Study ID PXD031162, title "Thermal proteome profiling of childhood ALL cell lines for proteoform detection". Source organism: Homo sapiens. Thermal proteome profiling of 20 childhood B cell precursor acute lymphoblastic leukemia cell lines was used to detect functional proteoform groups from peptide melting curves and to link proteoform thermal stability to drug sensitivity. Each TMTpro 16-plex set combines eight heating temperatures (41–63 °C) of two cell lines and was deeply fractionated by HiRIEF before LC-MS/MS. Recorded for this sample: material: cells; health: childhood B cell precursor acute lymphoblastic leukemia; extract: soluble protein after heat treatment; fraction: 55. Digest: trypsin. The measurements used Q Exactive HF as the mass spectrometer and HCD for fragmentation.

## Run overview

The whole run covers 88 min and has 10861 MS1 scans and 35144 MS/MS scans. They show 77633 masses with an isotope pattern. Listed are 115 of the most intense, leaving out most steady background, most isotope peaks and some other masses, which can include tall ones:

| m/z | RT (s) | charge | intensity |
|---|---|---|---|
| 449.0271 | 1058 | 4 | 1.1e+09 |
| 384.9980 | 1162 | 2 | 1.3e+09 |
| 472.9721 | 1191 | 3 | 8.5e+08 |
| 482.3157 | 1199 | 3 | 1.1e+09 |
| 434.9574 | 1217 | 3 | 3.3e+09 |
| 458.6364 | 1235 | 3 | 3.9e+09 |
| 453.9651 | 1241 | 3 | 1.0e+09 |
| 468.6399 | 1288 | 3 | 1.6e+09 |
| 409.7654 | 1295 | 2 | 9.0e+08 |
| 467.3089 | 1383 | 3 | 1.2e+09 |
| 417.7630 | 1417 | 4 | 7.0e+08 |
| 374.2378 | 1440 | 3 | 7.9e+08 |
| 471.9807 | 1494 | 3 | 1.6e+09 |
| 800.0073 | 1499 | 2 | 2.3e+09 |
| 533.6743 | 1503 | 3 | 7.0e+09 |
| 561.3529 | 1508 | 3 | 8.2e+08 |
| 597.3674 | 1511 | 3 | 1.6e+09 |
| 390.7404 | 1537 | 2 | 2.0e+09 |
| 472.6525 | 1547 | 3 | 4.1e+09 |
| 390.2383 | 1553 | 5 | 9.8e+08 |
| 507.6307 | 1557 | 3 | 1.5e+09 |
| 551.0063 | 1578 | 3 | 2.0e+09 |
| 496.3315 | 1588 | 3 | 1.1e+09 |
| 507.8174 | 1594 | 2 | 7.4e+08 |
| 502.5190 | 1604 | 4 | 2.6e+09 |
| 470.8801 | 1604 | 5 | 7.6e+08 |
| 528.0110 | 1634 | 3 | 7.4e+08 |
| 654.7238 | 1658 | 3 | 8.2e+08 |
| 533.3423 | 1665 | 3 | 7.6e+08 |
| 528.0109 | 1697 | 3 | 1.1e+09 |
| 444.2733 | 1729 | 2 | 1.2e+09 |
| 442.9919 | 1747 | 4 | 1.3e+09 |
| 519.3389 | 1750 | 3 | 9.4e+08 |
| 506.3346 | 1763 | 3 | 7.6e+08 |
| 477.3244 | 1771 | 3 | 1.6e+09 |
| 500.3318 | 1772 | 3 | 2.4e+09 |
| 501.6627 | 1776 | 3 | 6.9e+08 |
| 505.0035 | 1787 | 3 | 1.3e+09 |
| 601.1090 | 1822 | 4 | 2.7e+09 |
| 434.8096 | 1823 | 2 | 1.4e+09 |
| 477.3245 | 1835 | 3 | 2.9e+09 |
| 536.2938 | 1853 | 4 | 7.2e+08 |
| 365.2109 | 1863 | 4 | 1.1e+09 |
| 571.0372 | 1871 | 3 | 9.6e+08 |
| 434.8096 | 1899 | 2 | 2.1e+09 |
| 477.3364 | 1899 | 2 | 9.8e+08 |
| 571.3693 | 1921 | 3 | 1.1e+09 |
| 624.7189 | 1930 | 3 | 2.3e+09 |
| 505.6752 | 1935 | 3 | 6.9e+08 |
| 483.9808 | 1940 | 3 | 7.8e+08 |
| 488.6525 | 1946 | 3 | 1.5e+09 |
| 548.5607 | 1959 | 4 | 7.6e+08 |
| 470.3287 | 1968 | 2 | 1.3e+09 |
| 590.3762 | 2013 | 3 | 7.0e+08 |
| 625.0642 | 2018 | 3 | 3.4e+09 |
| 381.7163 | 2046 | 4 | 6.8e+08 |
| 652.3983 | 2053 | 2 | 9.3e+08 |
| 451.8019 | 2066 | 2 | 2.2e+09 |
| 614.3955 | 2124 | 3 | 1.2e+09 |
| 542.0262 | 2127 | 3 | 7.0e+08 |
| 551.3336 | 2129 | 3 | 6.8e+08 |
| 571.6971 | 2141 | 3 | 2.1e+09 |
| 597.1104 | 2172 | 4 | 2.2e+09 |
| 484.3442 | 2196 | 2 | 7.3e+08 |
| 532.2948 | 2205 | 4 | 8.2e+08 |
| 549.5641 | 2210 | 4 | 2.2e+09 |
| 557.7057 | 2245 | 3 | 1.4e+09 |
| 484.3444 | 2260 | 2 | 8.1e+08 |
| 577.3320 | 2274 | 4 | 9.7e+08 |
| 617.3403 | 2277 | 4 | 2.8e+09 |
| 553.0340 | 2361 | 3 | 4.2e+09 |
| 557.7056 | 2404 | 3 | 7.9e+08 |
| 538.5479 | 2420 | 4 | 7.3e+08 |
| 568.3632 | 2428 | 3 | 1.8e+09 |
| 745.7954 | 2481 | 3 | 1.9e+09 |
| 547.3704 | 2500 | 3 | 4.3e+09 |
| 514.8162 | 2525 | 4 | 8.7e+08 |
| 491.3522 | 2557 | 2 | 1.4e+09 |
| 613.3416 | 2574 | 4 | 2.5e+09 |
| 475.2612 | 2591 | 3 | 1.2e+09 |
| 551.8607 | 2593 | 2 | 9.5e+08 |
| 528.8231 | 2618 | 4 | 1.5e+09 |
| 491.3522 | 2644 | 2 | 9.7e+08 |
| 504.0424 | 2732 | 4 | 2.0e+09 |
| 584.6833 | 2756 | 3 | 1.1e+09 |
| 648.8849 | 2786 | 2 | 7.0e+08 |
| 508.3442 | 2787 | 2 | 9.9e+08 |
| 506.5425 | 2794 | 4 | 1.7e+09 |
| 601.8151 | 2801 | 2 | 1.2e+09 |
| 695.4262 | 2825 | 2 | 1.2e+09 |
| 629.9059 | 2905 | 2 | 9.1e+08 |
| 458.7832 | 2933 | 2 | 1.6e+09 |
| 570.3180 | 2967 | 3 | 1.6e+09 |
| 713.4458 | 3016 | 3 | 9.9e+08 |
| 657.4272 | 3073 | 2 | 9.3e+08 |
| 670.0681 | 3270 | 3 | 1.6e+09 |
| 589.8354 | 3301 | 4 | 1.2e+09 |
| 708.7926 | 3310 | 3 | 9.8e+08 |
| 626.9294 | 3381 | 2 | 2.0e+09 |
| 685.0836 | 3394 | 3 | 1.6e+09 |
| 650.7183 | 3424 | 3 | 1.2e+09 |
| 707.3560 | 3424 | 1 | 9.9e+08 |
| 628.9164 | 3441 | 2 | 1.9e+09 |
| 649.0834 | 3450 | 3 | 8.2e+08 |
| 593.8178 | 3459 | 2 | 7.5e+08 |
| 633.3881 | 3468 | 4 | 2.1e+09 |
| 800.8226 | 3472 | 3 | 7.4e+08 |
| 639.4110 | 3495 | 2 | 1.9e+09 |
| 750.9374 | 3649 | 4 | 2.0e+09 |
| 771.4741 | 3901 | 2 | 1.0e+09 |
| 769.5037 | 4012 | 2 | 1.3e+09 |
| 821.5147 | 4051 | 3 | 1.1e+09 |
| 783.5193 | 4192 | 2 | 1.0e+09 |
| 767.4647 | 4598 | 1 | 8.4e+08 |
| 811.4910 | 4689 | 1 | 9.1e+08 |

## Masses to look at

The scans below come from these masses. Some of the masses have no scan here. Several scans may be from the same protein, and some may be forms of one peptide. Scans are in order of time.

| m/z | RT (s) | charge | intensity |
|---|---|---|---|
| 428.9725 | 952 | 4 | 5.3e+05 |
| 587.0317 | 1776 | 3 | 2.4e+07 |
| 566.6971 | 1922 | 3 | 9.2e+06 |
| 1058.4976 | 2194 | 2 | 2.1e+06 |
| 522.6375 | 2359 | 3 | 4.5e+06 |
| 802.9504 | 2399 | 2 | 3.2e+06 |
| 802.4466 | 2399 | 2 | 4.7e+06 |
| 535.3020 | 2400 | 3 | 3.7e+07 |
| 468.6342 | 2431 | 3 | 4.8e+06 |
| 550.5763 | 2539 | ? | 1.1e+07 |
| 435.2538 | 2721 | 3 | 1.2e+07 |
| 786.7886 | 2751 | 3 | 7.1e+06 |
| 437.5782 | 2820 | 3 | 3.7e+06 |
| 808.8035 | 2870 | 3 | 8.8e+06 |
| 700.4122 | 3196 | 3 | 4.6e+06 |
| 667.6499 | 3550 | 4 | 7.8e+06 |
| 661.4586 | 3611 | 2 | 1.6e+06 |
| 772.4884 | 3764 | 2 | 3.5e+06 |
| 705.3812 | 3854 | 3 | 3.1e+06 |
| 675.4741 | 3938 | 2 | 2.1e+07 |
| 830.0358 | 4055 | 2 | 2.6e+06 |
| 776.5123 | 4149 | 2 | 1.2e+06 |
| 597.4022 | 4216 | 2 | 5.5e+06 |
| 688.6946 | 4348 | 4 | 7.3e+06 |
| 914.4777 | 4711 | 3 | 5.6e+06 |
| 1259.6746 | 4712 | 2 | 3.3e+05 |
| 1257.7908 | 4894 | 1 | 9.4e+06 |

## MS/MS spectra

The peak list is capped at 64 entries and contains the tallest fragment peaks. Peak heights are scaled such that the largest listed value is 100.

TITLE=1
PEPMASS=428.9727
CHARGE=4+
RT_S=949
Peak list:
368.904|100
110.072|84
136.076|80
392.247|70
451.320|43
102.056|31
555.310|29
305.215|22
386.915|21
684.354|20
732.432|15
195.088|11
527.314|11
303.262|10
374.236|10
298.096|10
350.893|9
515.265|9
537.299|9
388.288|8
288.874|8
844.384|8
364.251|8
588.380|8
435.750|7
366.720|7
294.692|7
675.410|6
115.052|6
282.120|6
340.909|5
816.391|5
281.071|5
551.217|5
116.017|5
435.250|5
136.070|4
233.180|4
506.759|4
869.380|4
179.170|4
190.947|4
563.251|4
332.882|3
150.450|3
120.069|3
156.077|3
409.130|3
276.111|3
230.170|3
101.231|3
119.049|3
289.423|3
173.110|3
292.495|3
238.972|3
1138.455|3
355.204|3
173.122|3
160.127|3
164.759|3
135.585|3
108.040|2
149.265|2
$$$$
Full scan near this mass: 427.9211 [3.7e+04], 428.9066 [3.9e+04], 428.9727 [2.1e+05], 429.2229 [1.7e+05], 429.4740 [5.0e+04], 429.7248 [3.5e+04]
Proposed peptide: (+304.21)-SYEC(+57.02)HGSHK(+304.21) [99%]
From: Putative E3 ubiquitin-protein ligase UBR7 (UBR7, Q8N806)
Explained peaks:
H immonium 110.072
Y immonium 136.076
b1 392.247
y1 451.320
E immonium 102.056
b2 555.310
whole tag 305.215
b3 684.354
y4 732.432
HG internal 195.088
a2 527.314
C(+57.02)H internal 298.096
y6++ 515.265
b2-H2O 537.299
b4 844.384
a1 364.251
y2 588.380
y4++ 366.720
y2++ 294.692
y3 675.410
HGS internal 282.120
a4 816.391
y5++ 435.250
b7++ 563.251

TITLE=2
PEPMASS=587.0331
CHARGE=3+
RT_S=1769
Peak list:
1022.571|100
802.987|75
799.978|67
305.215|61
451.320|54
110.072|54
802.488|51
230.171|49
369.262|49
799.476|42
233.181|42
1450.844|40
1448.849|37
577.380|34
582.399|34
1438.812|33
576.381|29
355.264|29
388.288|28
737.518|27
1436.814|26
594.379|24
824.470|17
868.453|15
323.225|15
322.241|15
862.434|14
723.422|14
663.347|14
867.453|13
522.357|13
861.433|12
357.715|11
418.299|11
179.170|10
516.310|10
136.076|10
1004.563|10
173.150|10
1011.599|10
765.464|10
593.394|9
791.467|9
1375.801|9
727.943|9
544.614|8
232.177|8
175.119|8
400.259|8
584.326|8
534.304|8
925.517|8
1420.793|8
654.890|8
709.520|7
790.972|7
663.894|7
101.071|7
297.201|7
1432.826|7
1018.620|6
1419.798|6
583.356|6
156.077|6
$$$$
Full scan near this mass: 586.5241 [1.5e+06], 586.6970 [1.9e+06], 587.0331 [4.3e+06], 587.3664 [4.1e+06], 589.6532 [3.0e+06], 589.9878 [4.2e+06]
Proposed peptide: (+304.21)-K(+304.21)PTTEE(+14.02)K(+304.21) [90%]
From: Large ribosomal subunit protein uL4 (RPL4, P36578)
Explained peaks:
y6 1022.571
whole tag 305.215
y1 451.320
b1++ 369.262
b1 737.518
y2 594.379
y4 824.470
y3 723.422
y6-H2O 1004.563
y5 925.517
b6++ 654.890
a1 709.520
b5++ 583.356

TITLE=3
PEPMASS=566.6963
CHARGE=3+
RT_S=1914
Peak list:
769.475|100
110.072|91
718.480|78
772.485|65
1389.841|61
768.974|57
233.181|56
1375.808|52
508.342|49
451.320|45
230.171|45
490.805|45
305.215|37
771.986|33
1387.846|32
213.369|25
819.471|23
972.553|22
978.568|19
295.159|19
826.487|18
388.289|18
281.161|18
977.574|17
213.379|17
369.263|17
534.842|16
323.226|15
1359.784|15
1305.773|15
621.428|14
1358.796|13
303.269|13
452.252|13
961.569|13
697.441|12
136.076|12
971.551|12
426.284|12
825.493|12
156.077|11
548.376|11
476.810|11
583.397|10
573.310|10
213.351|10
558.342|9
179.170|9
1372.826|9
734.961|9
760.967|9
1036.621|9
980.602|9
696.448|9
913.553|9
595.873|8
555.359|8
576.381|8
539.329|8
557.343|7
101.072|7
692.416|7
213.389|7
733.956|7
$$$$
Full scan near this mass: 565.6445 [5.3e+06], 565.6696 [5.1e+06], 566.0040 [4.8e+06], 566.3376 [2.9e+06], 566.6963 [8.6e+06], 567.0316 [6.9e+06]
Proposed peptide: (+304.21)-K(+304.21)NEPLGK(+304.21) [99%]
From: Telomere-associated protein RIF1 (RIF1, Q5UIP0)
Explained peaks:
y4 718.480
y2 508.342
y1 451.320
b3++ 490.805
whole tag 305.215
b1++ 369.263
y3 621.428
y6 961.569
b2++ 426.284
b3 980.602
b5++ 595.873
b4++ 539.329

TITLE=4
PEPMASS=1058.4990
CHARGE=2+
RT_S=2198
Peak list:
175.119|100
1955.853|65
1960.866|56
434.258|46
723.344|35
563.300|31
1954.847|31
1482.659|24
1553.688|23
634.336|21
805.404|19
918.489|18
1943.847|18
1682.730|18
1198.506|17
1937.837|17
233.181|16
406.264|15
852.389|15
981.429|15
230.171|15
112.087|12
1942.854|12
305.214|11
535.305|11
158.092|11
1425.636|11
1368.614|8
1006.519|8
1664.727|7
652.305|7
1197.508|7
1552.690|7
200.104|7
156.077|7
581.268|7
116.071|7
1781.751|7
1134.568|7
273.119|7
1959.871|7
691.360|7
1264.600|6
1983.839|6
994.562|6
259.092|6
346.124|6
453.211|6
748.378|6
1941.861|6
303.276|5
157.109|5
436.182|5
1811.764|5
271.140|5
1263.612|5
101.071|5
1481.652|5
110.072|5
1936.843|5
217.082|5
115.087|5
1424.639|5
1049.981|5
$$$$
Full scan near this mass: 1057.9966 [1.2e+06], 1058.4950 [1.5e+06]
Proposed peptide: (+304.21)-EEAGGGISEEEAAQYDR picked at isotope +1 [99%]
From: SUMO-activating enzyme subunit 1 (SAE1, Q9UBE0)
Explained peaks:
y1 175.119
b1 434.258
y6 723.344
b2 563.300
y14 isotope 1482.659
y15 isotope 1553.688
b3 634.336
b6 805.404
b7 918.489
y10 isotope 1198.506
a1 406.264
y7 852.389
y8 981.429
R-NH3 immonium 112.087
whole tag 305.214
a2 535.305
y1-NH3 158.092
y13 isotope 1425.636
y16-NH3 1664.727
y5 652.305
y10 1197.508
y15 1552.690
AQ internal 200.104
y4 581.268
b9 1134.568
y2-NH3 273.119
b4 691.360
EE internal 259.092
SEE internal 346.124
y3 453.211
b5 748.378
y1-H2O 157.109
y3-NH3 436.182
AAQ internal 271.140
b10 1263.612
Q immonium 101.071
y14 1481.652
SE internal 217.082
y13 1424.639

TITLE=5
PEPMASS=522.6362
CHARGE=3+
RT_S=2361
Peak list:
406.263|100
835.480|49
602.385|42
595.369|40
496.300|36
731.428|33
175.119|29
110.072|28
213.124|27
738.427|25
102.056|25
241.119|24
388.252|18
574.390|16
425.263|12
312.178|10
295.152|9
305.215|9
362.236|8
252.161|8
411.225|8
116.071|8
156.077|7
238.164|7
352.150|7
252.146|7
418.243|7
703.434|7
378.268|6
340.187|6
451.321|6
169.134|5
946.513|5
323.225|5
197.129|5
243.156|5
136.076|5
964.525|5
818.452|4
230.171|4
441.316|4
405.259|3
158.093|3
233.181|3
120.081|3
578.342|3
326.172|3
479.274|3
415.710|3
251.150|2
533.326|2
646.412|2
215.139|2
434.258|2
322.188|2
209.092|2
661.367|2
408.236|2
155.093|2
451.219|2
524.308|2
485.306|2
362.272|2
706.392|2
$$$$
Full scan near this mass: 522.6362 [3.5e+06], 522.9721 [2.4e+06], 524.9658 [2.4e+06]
Proposed peptide: (+304.21)-TPVEPE(+14.02)VAIHR [90%]
From: Small ribosomal subunit protein uS10 (RPS20, P60866)
Explained peaks:
b1 406.263
y7 835.480
b3 602.385
y5 595.369
y4 496.300
b4 731.428
y1 175.119
H immonium 110.072
PE(+14.02)-CO internal 213.124
y6 738.427
E immonium 102.056
PE(+14.02) internal 241.119
a3 574.390
y3 425.263
y2 312.178
y2-NH3 295.152
whole tag 305.215
PE(+14.02)VA internal 411.225
y7++ 418.243
a4 703.434
a1 378.268
PE(+14.02)V internal 340.187
PV-CO internal 169.134
y8-H2O 946.513
PV internal 197.129
y8 964.525
y7-NH3 818.452
y1-NH3 158.093
y5-NH3 578.342
PVE internal 326.172
y4-NH3 479.274
IH internal 251.150
AIH internal 322.188
PE(+14.02)VAIH internal 661.367
y3-NH3 408.236
PE(+14.02)VAI internal 524.308
b2-H2O 485.306

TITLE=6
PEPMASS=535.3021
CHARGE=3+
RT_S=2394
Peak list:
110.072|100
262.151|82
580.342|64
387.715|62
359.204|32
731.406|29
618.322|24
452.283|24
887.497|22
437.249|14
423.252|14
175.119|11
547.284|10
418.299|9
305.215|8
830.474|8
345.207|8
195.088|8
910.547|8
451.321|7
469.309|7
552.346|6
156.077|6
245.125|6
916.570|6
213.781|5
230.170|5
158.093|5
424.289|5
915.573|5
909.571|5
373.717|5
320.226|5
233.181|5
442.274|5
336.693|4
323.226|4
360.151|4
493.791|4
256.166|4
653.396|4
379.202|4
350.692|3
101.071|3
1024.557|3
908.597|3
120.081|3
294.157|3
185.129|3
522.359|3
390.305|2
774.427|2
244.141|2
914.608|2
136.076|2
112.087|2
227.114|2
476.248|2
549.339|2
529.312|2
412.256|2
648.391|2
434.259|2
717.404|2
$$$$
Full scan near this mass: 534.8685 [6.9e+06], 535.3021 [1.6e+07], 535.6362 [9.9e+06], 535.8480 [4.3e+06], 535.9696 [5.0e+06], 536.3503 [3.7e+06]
Proposed peptide: (+304.21)-FQHGVIAAVDSR [99%]
From: Proteasome subunit beta type-8 (PSMB8, P28062)
Explained peaks:
H immonium 110.072
y2 262.151
b2 580.342
b4++ 387.715
b3++ 359.204
y7 731.406
y6 618.322
b1 452.283
y9 887.497
b5++ 437.249
y1 175.119
y5 547.284
whole tag 305.215
y8 830.474
HG internal 195.088
a2 552.346
y2-NH3 245.125
y1-NH3 158.093
a1 424.289
y3-NH3 360.151
b6++ 493.791
IAA internal 256.166
b4-NH3++ 379.202
b3-NH3++ 350.692
Q immonium 101.071
y10 1024.557
F immonium 120.081
HGV internal 294.157
IA internal 185.129
b4 774.427
y2-H2O 244.141
R-NH3 immonium 112.087
y4 476.248
b7++ 529.312
b3 717.404

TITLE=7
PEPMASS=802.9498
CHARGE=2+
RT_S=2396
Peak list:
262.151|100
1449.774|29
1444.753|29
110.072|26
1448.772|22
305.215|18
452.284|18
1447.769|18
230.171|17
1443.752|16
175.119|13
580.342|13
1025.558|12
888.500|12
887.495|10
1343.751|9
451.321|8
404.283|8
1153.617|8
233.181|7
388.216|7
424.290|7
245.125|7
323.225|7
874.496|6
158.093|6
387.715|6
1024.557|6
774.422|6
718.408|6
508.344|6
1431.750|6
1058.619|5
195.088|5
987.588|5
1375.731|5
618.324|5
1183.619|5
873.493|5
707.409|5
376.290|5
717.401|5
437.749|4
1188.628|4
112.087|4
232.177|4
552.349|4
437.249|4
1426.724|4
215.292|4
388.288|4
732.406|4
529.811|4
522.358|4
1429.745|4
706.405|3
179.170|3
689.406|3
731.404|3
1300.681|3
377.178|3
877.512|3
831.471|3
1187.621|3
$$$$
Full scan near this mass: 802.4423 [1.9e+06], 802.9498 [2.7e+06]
Proposed peptide: (+304.21)-FQHGVIAAVDSR picked at isotope +1 [99%]
From: Proteasome subunit beta type-8 (PSMB8, P28062)
Explained peaks:
y2 262.151
H immonium 110.072
whole tag 305.215
b1 452.284
y1 175.119
b2 580.342
y10 isotope 1025.558
y9 isotope 888.500
y9 887.495
a1 424.290
y2-NH3 245.125
b5 isotope 874.496
y1-NH3 158.093
y10 1024.557
b4 774.422
b3 isotope 718.408
HG internal 195.088
y6 618.324
b5 873.493
b3 717.401
R-NH3 immonium 112.087
a2 552.349
y7 isotope 732.406
a3 689.406
y7 731.404
y3 377.178

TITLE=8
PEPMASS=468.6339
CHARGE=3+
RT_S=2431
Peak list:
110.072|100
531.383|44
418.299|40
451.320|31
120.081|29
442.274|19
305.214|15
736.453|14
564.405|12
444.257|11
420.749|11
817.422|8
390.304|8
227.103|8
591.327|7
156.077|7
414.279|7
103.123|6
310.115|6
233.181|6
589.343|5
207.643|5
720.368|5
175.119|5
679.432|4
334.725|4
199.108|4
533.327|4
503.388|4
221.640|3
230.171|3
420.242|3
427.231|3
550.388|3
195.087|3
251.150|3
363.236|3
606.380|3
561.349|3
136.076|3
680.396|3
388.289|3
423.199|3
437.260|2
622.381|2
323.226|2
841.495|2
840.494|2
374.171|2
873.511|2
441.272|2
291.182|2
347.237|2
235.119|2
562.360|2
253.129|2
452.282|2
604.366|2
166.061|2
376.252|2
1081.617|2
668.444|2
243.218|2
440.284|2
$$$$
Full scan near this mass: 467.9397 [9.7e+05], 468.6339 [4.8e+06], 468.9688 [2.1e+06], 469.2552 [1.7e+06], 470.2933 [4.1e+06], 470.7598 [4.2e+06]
Proposed peptide: (+304.21)-LLHGDIK(+304.21) [90%]
From: Lymphokine-activated killer T-cell-originated protein kinase (PBK, Q96KB5) (or a close relative)
Explained peaks:
H immonium 110.072
b2 531.383
b1 418.299
y1 451.320
whole tag 305.214
y4 736.453
y2 564.405
b5++ 420.749
a1 390.304
HGD internal 310.115
y3 679.432
b3++ 334.725
a2 503.388
HG internal 195.087
LH internal 251.150
b4++ 363.236
LHGD internal 423.199
y5++ 437.260
b5 isotope 841.495
b5 840.494
y5 873.511
b3 668.444

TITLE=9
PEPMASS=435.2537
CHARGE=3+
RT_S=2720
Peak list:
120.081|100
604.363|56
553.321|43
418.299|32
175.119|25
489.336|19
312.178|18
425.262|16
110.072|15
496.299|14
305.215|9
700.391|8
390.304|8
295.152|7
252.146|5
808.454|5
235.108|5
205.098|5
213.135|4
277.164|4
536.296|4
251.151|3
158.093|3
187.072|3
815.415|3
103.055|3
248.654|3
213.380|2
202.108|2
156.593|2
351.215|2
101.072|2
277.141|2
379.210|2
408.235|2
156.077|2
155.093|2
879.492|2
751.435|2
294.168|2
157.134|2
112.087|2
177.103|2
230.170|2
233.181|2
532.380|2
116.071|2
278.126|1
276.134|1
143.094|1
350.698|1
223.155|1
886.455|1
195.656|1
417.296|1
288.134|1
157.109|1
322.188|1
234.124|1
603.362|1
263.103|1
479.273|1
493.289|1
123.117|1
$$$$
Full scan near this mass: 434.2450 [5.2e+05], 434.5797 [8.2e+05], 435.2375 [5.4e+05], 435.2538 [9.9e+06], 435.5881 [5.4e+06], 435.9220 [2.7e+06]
Proposed peptide: (+304.21)-LADFGALHR [99%]
From: Threonine--tRNA ligase, mitochondrial (TARS2, Q9BW92)
Explained peaks:
F immonium 120.081
b3 604.363
y5 553.321
b1 418.299
y1 175.119
b2 489.336
y2 312.178
y3 425.262
H immonium 110.072
y4 496.299
whole tag 305.215
y6 700.391
a1 390.304
y2-NH3 295.152
b5 808.454
DF-CO internal 235.108
FG internal 205.098
y3++ 213.135
y5++ 277.164
y5-NH3 536.296
LH internal 251.151
y1-NH3 158.093
AD internal 187.072
y7 815.415
y4++ 248.654
y2++ 156.593
GALH internal 379.210
y3-NH3 408.235
b6 879.492
b4 751.435
y2-H2O 294.168
R-NH3 immonium 112.087
FG-CO internal 177.103
FGA internal 276.134
y6++ 350.698
LH-CO internal 223.155
y8 886.455
y1-H2O 157.109
ALH internal 322.188
DF internal 263.103
y4-NH3 479.273

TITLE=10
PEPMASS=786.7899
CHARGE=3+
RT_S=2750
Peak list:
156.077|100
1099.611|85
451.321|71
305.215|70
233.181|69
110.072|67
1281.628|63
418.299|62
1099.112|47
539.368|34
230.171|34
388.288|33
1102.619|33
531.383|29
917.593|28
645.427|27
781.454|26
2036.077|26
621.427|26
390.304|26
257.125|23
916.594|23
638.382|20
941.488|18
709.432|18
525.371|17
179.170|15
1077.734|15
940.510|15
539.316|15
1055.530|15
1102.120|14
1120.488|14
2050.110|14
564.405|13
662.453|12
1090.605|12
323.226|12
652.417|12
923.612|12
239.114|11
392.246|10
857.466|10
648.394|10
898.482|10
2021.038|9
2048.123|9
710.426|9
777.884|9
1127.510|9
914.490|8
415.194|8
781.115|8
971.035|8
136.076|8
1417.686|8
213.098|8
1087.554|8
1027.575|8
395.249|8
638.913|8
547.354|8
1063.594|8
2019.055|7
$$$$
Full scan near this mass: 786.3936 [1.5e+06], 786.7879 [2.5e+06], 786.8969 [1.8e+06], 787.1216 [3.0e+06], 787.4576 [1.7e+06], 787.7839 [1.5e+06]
Proposed peptide: (+304.21)-LLNK(+304.21)PENC(+57.02)C(+57.02)GLK(+304.21) [99%]
From: Inhibitor of nuclear factor kappa-B kinase subunit alpha (CHUK, O15111)
Explained peaks:
y1 451.321
whole tag 305.215
y8 1281.628
b1 418.299
b4++ 539.368
b2 531.383
b3 645.427
y4 781.454
y3 621.427
a1 390.304
y5 941.488
b7++ 709.432
b4 1077.734
y6 1055.530
y2 564.405
b6++ 652.417
y9++ 857.466
y10++ 914.490
precursor-NH3+++ 781.115
y11++ 971.035

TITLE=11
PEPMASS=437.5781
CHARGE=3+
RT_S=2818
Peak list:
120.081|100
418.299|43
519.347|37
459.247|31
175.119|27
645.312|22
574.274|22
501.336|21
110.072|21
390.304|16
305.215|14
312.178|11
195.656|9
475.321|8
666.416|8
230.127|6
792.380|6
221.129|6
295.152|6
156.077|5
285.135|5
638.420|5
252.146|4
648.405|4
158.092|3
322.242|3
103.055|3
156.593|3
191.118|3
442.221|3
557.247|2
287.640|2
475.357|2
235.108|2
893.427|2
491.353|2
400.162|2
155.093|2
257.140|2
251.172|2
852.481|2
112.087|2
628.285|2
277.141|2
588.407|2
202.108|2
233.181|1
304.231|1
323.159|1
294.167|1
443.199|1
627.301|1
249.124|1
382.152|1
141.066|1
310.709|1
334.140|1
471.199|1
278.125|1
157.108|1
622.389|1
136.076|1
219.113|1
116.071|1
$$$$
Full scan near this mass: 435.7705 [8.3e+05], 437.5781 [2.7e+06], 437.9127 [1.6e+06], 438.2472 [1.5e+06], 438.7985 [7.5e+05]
Proposed peptide: (+304.21)-ITFADFHR [99%]
From: Lysophosphatidylcholine acyltransferase 1 (LPCAT1, Q8NF37)
Explained peaks:
F immonium 120.081
b1 418.299
b2 519.347
y3 459.247
y1 175.119
y5 645.312
y4 574.274
b2-H2O 501.336
H immonium 110.072
a1 390.304
whole tag 305.215
y2 312.178
b3 666.416
y3++ 230.127
y6 792.380
TF-CO internal 221.129
y2-NH3 295.152
FH internal 285.135
a3 638.420
b3-H2O 648.405
y1-NH3 158.092
y2++ 156.593
FA-CO internal 191.118
y3-NH3 442.221
y4-NH3 557.247
y4++ 287.640
y7 893.427
a2 491.353
DFH internal 400.162
FH-CO internal 257.140
b5 852.481
R-NH3 immonium 112.087
y5-NH3 628.285
y5++ 323.159
y2-H2O 294.167
y5-H2O 627.301
TF internal 249.124
FAD internal 334.140
ADFH internal 471.199
y1-H2O 157.108
FA internal 219.113

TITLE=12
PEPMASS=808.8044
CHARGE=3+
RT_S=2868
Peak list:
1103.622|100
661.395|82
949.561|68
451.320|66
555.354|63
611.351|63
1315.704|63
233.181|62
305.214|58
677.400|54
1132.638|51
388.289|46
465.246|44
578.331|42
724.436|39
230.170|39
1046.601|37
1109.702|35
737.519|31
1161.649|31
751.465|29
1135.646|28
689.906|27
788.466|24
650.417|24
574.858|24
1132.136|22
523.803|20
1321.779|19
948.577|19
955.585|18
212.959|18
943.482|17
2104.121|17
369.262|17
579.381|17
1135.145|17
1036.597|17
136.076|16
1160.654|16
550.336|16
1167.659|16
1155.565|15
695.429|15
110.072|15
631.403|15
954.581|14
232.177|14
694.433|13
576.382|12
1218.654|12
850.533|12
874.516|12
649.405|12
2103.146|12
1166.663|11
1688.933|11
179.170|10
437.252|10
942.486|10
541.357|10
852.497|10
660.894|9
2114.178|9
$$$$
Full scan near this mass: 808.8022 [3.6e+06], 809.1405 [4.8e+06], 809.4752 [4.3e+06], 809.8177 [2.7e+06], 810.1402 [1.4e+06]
Proposed peptide: (+304.21)-C(+57.02)IVK(+304.21)PDGPPQLC(+57.02)K(+304.21) [99%]
From: Disco-interacting protein 2 homolog B (DIP2B, Q9P265)
Explained peaks:
y7 1103.622
b6++ 661.395
y1 451.320
b4++ 555.354
y2 611.351
y9 1315.704
whole tag 305.214
b3 677.400
b1 465.246
b2 578.331
y3 724.436
y6 1046.601
b4 1109.702
b7++ 689.906
y6++ 523.803
b6 1321.779
a2 550.336
y8 1218.654
a3 649.405
a1 437.252
y4 852.497

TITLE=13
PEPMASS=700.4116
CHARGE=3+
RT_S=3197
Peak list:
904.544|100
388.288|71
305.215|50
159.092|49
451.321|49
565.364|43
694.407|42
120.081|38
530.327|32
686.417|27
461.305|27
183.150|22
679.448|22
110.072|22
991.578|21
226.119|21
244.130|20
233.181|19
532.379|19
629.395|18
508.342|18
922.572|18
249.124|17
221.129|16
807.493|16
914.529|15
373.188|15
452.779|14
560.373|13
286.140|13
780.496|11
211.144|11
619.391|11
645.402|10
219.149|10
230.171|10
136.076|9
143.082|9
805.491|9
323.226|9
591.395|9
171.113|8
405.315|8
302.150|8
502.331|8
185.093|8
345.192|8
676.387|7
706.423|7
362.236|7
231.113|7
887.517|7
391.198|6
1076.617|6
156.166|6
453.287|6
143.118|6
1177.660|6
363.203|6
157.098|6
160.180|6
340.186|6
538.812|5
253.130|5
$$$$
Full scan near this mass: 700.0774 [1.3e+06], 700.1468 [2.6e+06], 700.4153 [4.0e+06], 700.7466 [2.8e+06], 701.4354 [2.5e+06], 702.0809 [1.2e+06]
Proposed peptide: AATFVK(+304.21)WSPLENK(+304.21) [99%]
From: Actin-related protein 2/3 complex subunit 1A (ARPC1A, Q92747)
Explained peaks:
y5 904.544
whole tag 305.215
W immonium 159.092
y1 451.321
y2 565.364
y3 694.407
F immonium 120.081
PL-CO internal 183.150
FVK(+304.21) internal 679.448
y6 991.578
b3-H2O 226.119
b3 244.130
VK(+304.21) internal 532.379
b6 922.572
TF internal 249.124
TF-CO internal 221.129
y4 807.493
b4-H2O 373.188
y5++ 452.779
TFVK(+304.21) internal 780.496
PL internal 211.144
K(+304.21)W internal 619.391
b2 143.082
y8++ 805.491
K(+304.21)W-CO internal 591.395
SP internal 185.093
K(+304.21)WS internal 706.423
TF-H2O internal 231.113
y5-NH3 887.517
b4 391.198
y7 1177.660
a4 363.203
SP-CO internal 157.098
PLE internal 340.186

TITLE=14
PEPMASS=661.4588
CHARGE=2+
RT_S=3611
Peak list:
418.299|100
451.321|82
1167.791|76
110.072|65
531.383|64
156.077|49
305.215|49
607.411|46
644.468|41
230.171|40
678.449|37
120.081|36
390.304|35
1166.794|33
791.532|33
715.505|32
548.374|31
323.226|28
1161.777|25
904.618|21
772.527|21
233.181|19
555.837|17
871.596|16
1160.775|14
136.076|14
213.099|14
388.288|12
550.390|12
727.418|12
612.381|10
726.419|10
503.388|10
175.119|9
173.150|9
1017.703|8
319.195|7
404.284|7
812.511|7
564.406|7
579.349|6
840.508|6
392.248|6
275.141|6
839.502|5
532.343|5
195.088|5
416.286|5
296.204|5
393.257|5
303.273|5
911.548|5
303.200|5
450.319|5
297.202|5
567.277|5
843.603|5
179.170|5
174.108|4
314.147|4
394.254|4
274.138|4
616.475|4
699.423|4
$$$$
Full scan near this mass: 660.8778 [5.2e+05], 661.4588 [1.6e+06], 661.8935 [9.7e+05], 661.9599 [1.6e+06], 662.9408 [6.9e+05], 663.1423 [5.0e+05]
Proposed peptide: (+304.21)-LILAGVK(+304.21) [99%]
From: SUMO-activating enzyme subunit 1 (SAE1, Q9UBE0)
Explained peaks:
b1 418.299
y1 451.321
b2 531.383
whole tag 305.215
y3 607.411
b3 644.468
y4 678.449
a1 390.304
y5 791.532
b4 715.505
y6 904.618
b5 772.527
b6 871.596
y2 550.390
a2 503.388
a6 843.603
a3 616.475

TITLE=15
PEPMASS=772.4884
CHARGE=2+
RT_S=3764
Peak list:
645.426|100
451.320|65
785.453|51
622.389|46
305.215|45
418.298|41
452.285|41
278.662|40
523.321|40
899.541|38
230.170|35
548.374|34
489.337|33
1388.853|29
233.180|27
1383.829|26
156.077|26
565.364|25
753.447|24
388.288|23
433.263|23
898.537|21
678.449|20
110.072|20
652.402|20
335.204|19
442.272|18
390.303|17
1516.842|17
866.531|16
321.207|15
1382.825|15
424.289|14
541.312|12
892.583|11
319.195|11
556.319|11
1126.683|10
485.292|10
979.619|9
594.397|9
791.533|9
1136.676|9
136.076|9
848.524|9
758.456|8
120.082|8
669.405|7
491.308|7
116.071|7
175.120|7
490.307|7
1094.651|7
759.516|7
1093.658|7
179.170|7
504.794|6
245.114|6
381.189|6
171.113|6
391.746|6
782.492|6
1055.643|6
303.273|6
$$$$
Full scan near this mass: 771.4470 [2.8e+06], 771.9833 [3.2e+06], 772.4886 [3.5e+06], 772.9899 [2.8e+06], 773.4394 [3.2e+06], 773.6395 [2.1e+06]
Proposed peptide: (+304.21)-LAYTLLNK(+304.21) [99%]
From: Disco-interacting protein 2 homolog B (DIP2B, Q9P265) (or a close relative)
Explained peaks:
y1 451.320
whole tag 305.215
b1 418.298
b2 489.337
y2 565.364
b4 753.447
y3 678.449
b3 652.402
a1 390.303
b5 866.531
y5 892.583
y7 1126.683
b6 979.619
y4 791.533
Y immonium 136.076
b5-H2O 848.524
b7 1093.658
y6 1055.643
Probable co-eluting peptide: (+304.21)-FAVYLPPK(+304.21) [z=2] - b2 523.321, y2 548.374, b3 622.389, y3 645.426, b4 785.453, b5 898.537

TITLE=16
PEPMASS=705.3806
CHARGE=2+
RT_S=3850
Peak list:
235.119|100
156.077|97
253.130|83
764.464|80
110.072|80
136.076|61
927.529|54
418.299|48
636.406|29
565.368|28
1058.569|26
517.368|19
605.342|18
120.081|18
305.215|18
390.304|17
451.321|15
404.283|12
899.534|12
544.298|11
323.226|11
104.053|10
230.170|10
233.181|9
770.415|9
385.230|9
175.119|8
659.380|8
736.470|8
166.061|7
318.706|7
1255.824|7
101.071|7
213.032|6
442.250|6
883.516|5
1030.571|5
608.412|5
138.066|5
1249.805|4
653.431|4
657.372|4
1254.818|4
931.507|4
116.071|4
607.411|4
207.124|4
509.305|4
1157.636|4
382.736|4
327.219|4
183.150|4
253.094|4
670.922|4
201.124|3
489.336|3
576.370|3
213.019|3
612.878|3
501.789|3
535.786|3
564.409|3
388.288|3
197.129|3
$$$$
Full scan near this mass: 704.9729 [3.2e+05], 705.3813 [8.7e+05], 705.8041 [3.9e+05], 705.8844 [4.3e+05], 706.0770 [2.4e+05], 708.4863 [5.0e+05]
Proposed peptide: no reliable match

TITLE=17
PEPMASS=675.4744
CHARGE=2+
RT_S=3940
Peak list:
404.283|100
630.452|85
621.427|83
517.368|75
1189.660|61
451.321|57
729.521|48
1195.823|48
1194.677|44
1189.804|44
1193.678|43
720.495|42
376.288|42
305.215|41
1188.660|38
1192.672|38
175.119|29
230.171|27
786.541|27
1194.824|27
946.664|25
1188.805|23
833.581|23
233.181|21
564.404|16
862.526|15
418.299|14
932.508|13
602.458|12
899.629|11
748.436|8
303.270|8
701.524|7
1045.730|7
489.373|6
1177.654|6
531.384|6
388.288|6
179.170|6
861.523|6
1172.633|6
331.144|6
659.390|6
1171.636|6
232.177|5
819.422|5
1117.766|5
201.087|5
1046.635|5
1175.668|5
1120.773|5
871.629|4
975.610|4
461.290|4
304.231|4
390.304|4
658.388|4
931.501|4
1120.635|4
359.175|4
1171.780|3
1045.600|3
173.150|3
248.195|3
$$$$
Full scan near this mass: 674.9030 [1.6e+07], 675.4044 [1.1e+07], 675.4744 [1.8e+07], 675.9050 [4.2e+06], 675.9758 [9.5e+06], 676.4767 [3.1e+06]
Proposed peptide: (+304.21)-VLLVGLK(+304.21) [99%]
From: SUMO-activating enzyme subunit 1 (SAE1, Q9UBE0)
Explained peaks:
b1 404.283
b3 630.452
y3 621.427
b2 517.368
y1 451.321
b4 729.521
y4 720.495
a1 376.288
whole tag 305.215
b5 786.541
y6 946.664
y5 833.581
y2 564.404
a3 602.458
b6 899.629
a4 701.524
a2 489.373
a6 871.629
Probable co-eluting peptide: (+304.21)-LLC(+57.02)GLLAER [z=2] - y1 175.119, b2 531.384, y6 658.388, b4 748.436, b5 861.523, y8 931.501

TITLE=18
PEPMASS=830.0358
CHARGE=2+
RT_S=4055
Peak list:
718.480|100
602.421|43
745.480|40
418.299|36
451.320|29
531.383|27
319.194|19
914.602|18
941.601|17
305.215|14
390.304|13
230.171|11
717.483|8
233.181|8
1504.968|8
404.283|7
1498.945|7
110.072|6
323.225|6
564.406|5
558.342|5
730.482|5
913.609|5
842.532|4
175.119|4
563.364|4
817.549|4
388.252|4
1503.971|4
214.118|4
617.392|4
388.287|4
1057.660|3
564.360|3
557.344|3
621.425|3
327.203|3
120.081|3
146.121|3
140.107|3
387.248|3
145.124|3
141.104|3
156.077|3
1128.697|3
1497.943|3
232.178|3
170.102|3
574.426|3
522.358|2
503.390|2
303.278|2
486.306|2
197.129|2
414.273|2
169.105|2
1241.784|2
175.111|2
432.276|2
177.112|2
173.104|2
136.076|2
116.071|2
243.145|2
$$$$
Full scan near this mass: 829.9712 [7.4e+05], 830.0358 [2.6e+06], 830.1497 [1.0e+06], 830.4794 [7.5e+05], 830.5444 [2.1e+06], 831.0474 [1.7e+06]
Proposed peptide: (+304.21)-LLAE(+14.02)PVPGIK(+304.21) [90%]
From: Ubiquitin-conjugating enzyme E2 N (UBE2N, P61088) (or a close relative)
Explained peaks:
y4 718.480
b3 602.421
b4 745.480
b1 418.299
y1 451.320
b2 531.383
y6 914.602
b6 941.601
whole tag 305.215
a1 390.304
a4 717.483
y2 564.406
a6 913.609
b5 842.532
y5 817.549
y7 1057.660
y3 621.425
y8 1128.697
a3 574.426
a2 503.390
PV internal 197.129
y9 1241.784

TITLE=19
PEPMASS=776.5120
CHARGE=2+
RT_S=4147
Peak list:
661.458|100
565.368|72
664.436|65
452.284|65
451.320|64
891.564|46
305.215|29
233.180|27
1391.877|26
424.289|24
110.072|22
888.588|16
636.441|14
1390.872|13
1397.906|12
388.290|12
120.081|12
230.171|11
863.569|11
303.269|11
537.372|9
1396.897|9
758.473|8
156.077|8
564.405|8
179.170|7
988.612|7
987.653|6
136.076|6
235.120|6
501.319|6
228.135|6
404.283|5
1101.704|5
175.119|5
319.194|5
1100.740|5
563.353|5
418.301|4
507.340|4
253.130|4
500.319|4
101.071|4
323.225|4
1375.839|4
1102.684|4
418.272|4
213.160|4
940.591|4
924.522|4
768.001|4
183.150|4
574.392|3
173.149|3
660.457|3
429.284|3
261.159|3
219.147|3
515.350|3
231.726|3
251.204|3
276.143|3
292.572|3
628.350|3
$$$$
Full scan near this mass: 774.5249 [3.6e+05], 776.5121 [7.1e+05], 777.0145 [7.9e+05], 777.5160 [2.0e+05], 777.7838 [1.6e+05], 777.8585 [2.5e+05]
Proposed peptide: (+304.21)-FLVLNPIK(+304.21) [98%]
From: MAP/microtubule affinity-regulating kinase 3 (MARK3, P27448)
Explained peaks:
y3 661.458
b2 565.368
b3 664.436
b1 452.284
y1 451.320
b5 891.564
whole tag 305.215
a1 424.289
y5 888.588
a3 636.441
F immonium 120.081
a5 863.569
a2 537.372
y4-NH3 758.473
y2 564.405
b6 988.612
y6 987.653
LN internal 228.135
b7 1101.704
y7 1100.740
LV internal 213.160
precursor-NH3++ 768.001

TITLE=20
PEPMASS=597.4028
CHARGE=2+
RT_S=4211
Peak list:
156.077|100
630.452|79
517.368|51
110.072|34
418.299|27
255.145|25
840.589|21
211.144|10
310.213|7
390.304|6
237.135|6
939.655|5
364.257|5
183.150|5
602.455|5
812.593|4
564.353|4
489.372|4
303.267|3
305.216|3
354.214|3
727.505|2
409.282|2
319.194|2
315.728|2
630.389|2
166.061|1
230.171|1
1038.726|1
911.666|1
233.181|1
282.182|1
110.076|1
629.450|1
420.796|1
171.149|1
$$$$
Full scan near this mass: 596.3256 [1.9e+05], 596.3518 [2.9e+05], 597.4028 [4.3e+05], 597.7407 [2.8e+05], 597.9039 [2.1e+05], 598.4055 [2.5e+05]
Proposed peptide: (+304.21)-LVIPLVVH [99%]
From: Telomere-associated protein RIF1 (RIF1, Q5UIP0)
Explained peaks:
y1 156.077
b3 630.452
b2 517.368
H immonium 110.072
b1 418.299
y2 255.145
b5 840.589
IP internal 211.144
VIP internal 310.213
a1 390.304
y2-H2O 237.135
b6 939.655
IP-CO internal 183.150
a3 602.455
a5 812.593
y5 564.353
a2 489.372
whole tag 305.216
y3 354.214
b4 727.505
PLVV internal 409.282
b7 1038.726
a6 911.666

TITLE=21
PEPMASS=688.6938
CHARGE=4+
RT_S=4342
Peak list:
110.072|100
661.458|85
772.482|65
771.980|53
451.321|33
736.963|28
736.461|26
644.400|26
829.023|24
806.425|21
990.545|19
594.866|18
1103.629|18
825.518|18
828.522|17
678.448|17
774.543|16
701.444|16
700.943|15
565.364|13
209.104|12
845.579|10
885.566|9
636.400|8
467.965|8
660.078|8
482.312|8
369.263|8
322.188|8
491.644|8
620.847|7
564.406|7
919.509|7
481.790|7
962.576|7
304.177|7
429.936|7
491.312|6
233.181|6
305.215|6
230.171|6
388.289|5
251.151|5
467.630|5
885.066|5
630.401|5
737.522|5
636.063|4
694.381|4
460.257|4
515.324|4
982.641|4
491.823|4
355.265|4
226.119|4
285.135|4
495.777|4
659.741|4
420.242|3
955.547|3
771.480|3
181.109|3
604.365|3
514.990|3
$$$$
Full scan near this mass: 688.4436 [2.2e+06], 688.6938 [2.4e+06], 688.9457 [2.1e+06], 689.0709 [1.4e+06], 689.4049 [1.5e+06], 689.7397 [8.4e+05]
Proposed peptide: (+304.21)-K(+304.21)PEPQVLAALLHALPLK(+304.21) picked at isotope +1 [99%]
From: Importin-4 (IPO4, Q8TEX9)
Explained peaks:
H immonium 110.072
y3 661.458
b9++ isotope 772.482
b9++ 771.980
y1 451.321
b8++ isotope 736.963
b8++ 736.461
b6++ 644.400
b10++ isotope 829.023
b5++ 594.866
b10++ 828.522
y4 774.543
b7++ isotope 701.444
b7++ 700.943
HA internal 209.104
y5 845.579
b11++ isotope 885.566
b12+++ isotope 636.400
b13+++ isotope 660.078
b3++ 482.312
b1++ 369.263
LHA internal 322.188
y2 564.406
whole tag 305.215
LH internal 251.151
b11++ 885.066
b1 737.522
b12+++ 636.063
y6 982.641
y6++ 491.823
PQ internal 226.119
b13+++ 659.741
HA-CO internal 181.109

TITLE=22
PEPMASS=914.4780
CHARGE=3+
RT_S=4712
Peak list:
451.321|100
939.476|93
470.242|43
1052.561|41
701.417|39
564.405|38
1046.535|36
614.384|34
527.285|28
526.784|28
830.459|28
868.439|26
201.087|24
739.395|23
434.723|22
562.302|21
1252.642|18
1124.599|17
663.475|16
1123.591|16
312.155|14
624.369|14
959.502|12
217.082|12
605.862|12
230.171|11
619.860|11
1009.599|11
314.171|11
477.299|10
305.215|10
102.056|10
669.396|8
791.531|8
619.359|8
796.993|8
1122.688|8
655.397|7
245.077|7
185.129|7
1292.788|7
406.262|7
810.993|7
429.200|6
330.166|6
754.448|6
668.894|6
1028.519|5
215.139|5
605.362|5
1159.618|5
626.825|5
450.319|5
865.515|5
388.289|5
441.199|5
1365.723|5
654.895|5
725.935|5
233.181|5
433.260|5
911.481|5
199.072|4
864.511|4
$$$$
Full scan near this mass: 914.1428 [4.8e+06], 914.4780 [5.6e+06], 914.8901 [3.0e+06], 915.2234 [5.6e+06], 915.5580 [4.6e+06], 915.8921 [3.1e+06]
Proposed peptide: unassigned

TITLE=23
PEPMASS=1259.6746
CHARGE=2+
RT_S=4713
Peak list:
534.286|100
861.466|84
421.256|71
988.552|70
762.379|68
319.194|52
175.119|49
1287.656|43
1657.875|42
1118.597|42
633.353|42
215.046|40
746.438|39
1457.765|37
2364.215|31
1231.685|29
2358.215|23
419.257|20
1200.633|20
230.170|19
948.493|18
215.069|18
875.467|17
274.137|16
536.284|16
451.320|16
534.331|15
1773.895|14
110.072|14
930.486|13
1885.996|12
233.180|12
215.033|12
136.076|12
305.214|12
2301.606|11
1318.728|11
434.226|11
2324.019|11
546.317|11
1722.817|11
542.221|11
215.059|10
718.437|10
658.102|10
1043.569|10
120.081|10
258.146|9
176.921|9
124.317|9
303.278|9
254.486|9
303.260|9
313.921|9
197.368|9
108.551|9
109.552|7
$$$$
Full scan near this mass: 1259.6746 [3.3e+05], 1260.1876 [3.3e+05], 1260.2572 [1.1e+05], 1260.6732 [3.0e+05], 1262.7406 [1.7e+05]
Proposed peptide: (+304.21)-NDVLDSLGISPDLLPEDFVR [99%]
From: SUMO-activating enzyme subunit 1 (SAE1, Q9UBE0)
Explained peaks:
b2 534.286
b5 861.466
y3 421.256
y8 988.552
y6 762.379
y1 175.119
y11 1287.656
y15 1657.875
b8 1118.597
b3 633.353
b4 746.438
y13 1457.765
b9 1231.685
b1 419.257
y10 1200.633
b6 948.493
y7 875.467
y4 536.284
b6-H2O 930.486
y17 1885.996
whole tag 305.214
b10 1318.728
b7-H2O 1043.569
F immonium 120.081
SLG internal 258.146

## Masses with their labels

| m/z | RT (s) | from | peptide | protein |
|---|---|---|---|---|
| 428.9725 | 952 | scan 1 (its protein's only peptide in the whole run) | (+304.21)-SYEC(+57.02)HGSHK(+304.21) | UBR7 (rests on one peptide) |
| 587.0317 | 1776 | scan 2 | (+304.21)-K(+304.21)PTTEE(+14.02)K(+304.21) | RPL4 |
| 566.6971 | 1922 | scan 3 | (+304.21)-K(+304.21)NEPLGK(+304.21) | RIF1 |
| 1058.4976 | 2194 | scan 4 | (+304.21)-EEAGGGISEEEAAQYDR picked at isotope +1 | SAE1 |
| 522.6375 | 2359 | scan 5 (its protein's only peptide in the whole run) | (+304.21)-TPVEPE(+14.02)VAIHR | RPS20 (rests on one peptide) |
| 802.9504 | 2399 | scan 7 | (+304.21)-FQHGVIAAVDSR picked at isotope +1 | PSMB8 |
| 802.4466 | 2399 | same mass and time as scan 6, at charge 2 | (+304.21)-FQHGVIAAVDSR | PSMB8 |
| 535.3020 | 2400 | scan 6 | (+304.21)-FQHGVIAAVDSR | PSMB8 |
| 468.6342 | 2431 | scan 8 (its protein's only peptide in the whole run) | (+304.21)-LLHGDIK(+304.21) | PBK (or a close relative) (rests on one peptide) |
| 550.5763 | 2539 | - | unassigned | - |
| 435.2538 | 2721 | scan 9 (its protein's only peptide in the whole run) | (+304.21)-LADFGALHR | TARS2 (rests on one peptide) |
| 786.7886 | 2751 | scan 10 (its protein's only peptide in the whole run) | (+304.21)-LLNK(+304.21)PENC(+57.02)C(+57.02)GLK(+304.21) | CHUK (rests on one peptide) |
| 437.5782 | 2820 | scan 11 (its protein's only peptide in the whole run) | (+304.21)-ITFADFHR | LPCAT1 (rests on one peptide) |
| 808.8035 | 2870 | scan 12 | (+304.21)-C(+57.02)IVK(+304.21)PDGPPQLC(+57.02)K(+304.21) | DIP2B |
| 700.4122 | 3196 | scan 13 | AATFVK(+304.21)WSPLENK(+304.21) | ARPC1A |
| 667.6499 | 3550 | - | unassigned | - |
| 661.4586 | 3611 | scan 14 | (+304.21)-LILAGVK(+304.21) | SAE1 |
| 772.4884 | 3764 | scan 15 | (+304.21)-LAYTLLNK(+304.21) | DIP2B (or a close relative) |
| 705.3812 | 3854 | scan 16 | unassigned | - |
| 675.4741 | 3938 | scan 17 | (+304.21)-VLLVGLK(+304.21) | SAE1 |
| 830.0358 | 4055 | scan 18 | (+304.21)-LLAE(+14.02)PVPGIK(+304.21) | UBE2N (or a close relative) |
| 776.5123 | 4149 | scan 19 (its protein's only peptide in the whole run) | (+304.21)-FLVLNPIK(+304.21) | MARK3 (rests on one peptide) |
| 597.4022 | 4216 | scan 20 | (+304.21)-LVIPLVVH | RIF1 |
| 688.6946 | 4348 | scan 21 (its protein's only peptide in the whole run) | (+304.21)-K(+304.21)PEPQVLAALLHALPLK(+304.21) picked at isotope +1 | IPO4 (rests on one peptide) |
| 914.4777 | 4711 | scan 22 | unassigned | - |
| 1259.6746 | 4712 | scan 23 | (+304.21)-NDVLDSLGISPDLLPEDFVR | SAE1 |
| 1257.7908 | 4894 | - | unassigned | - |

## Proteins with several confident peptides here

- Scans 3 and 20: 2 peptides of Telomere-associated protein RIF1 (RIF1, Q5UIP0). These scans cover residues 187-194 and 793-799 of its 2472 residues.
- Scans 4, 14, 17 and 23: 4 peptides of SUMO-activating enzyme subunit 1 (SAE1, Q9UBE0). These scans cover residues 5-21, 39-45, 55-61 and 274-293 of its 346 residues.
- Scans 12 and 15: 2 peptides of Disco-interacting protein 2 homolog B (DIP2B, Q9P265). These scans cover residues 381-388 and 733-745 of its 1576 residues. 1 of the peptides could also come from a close relative.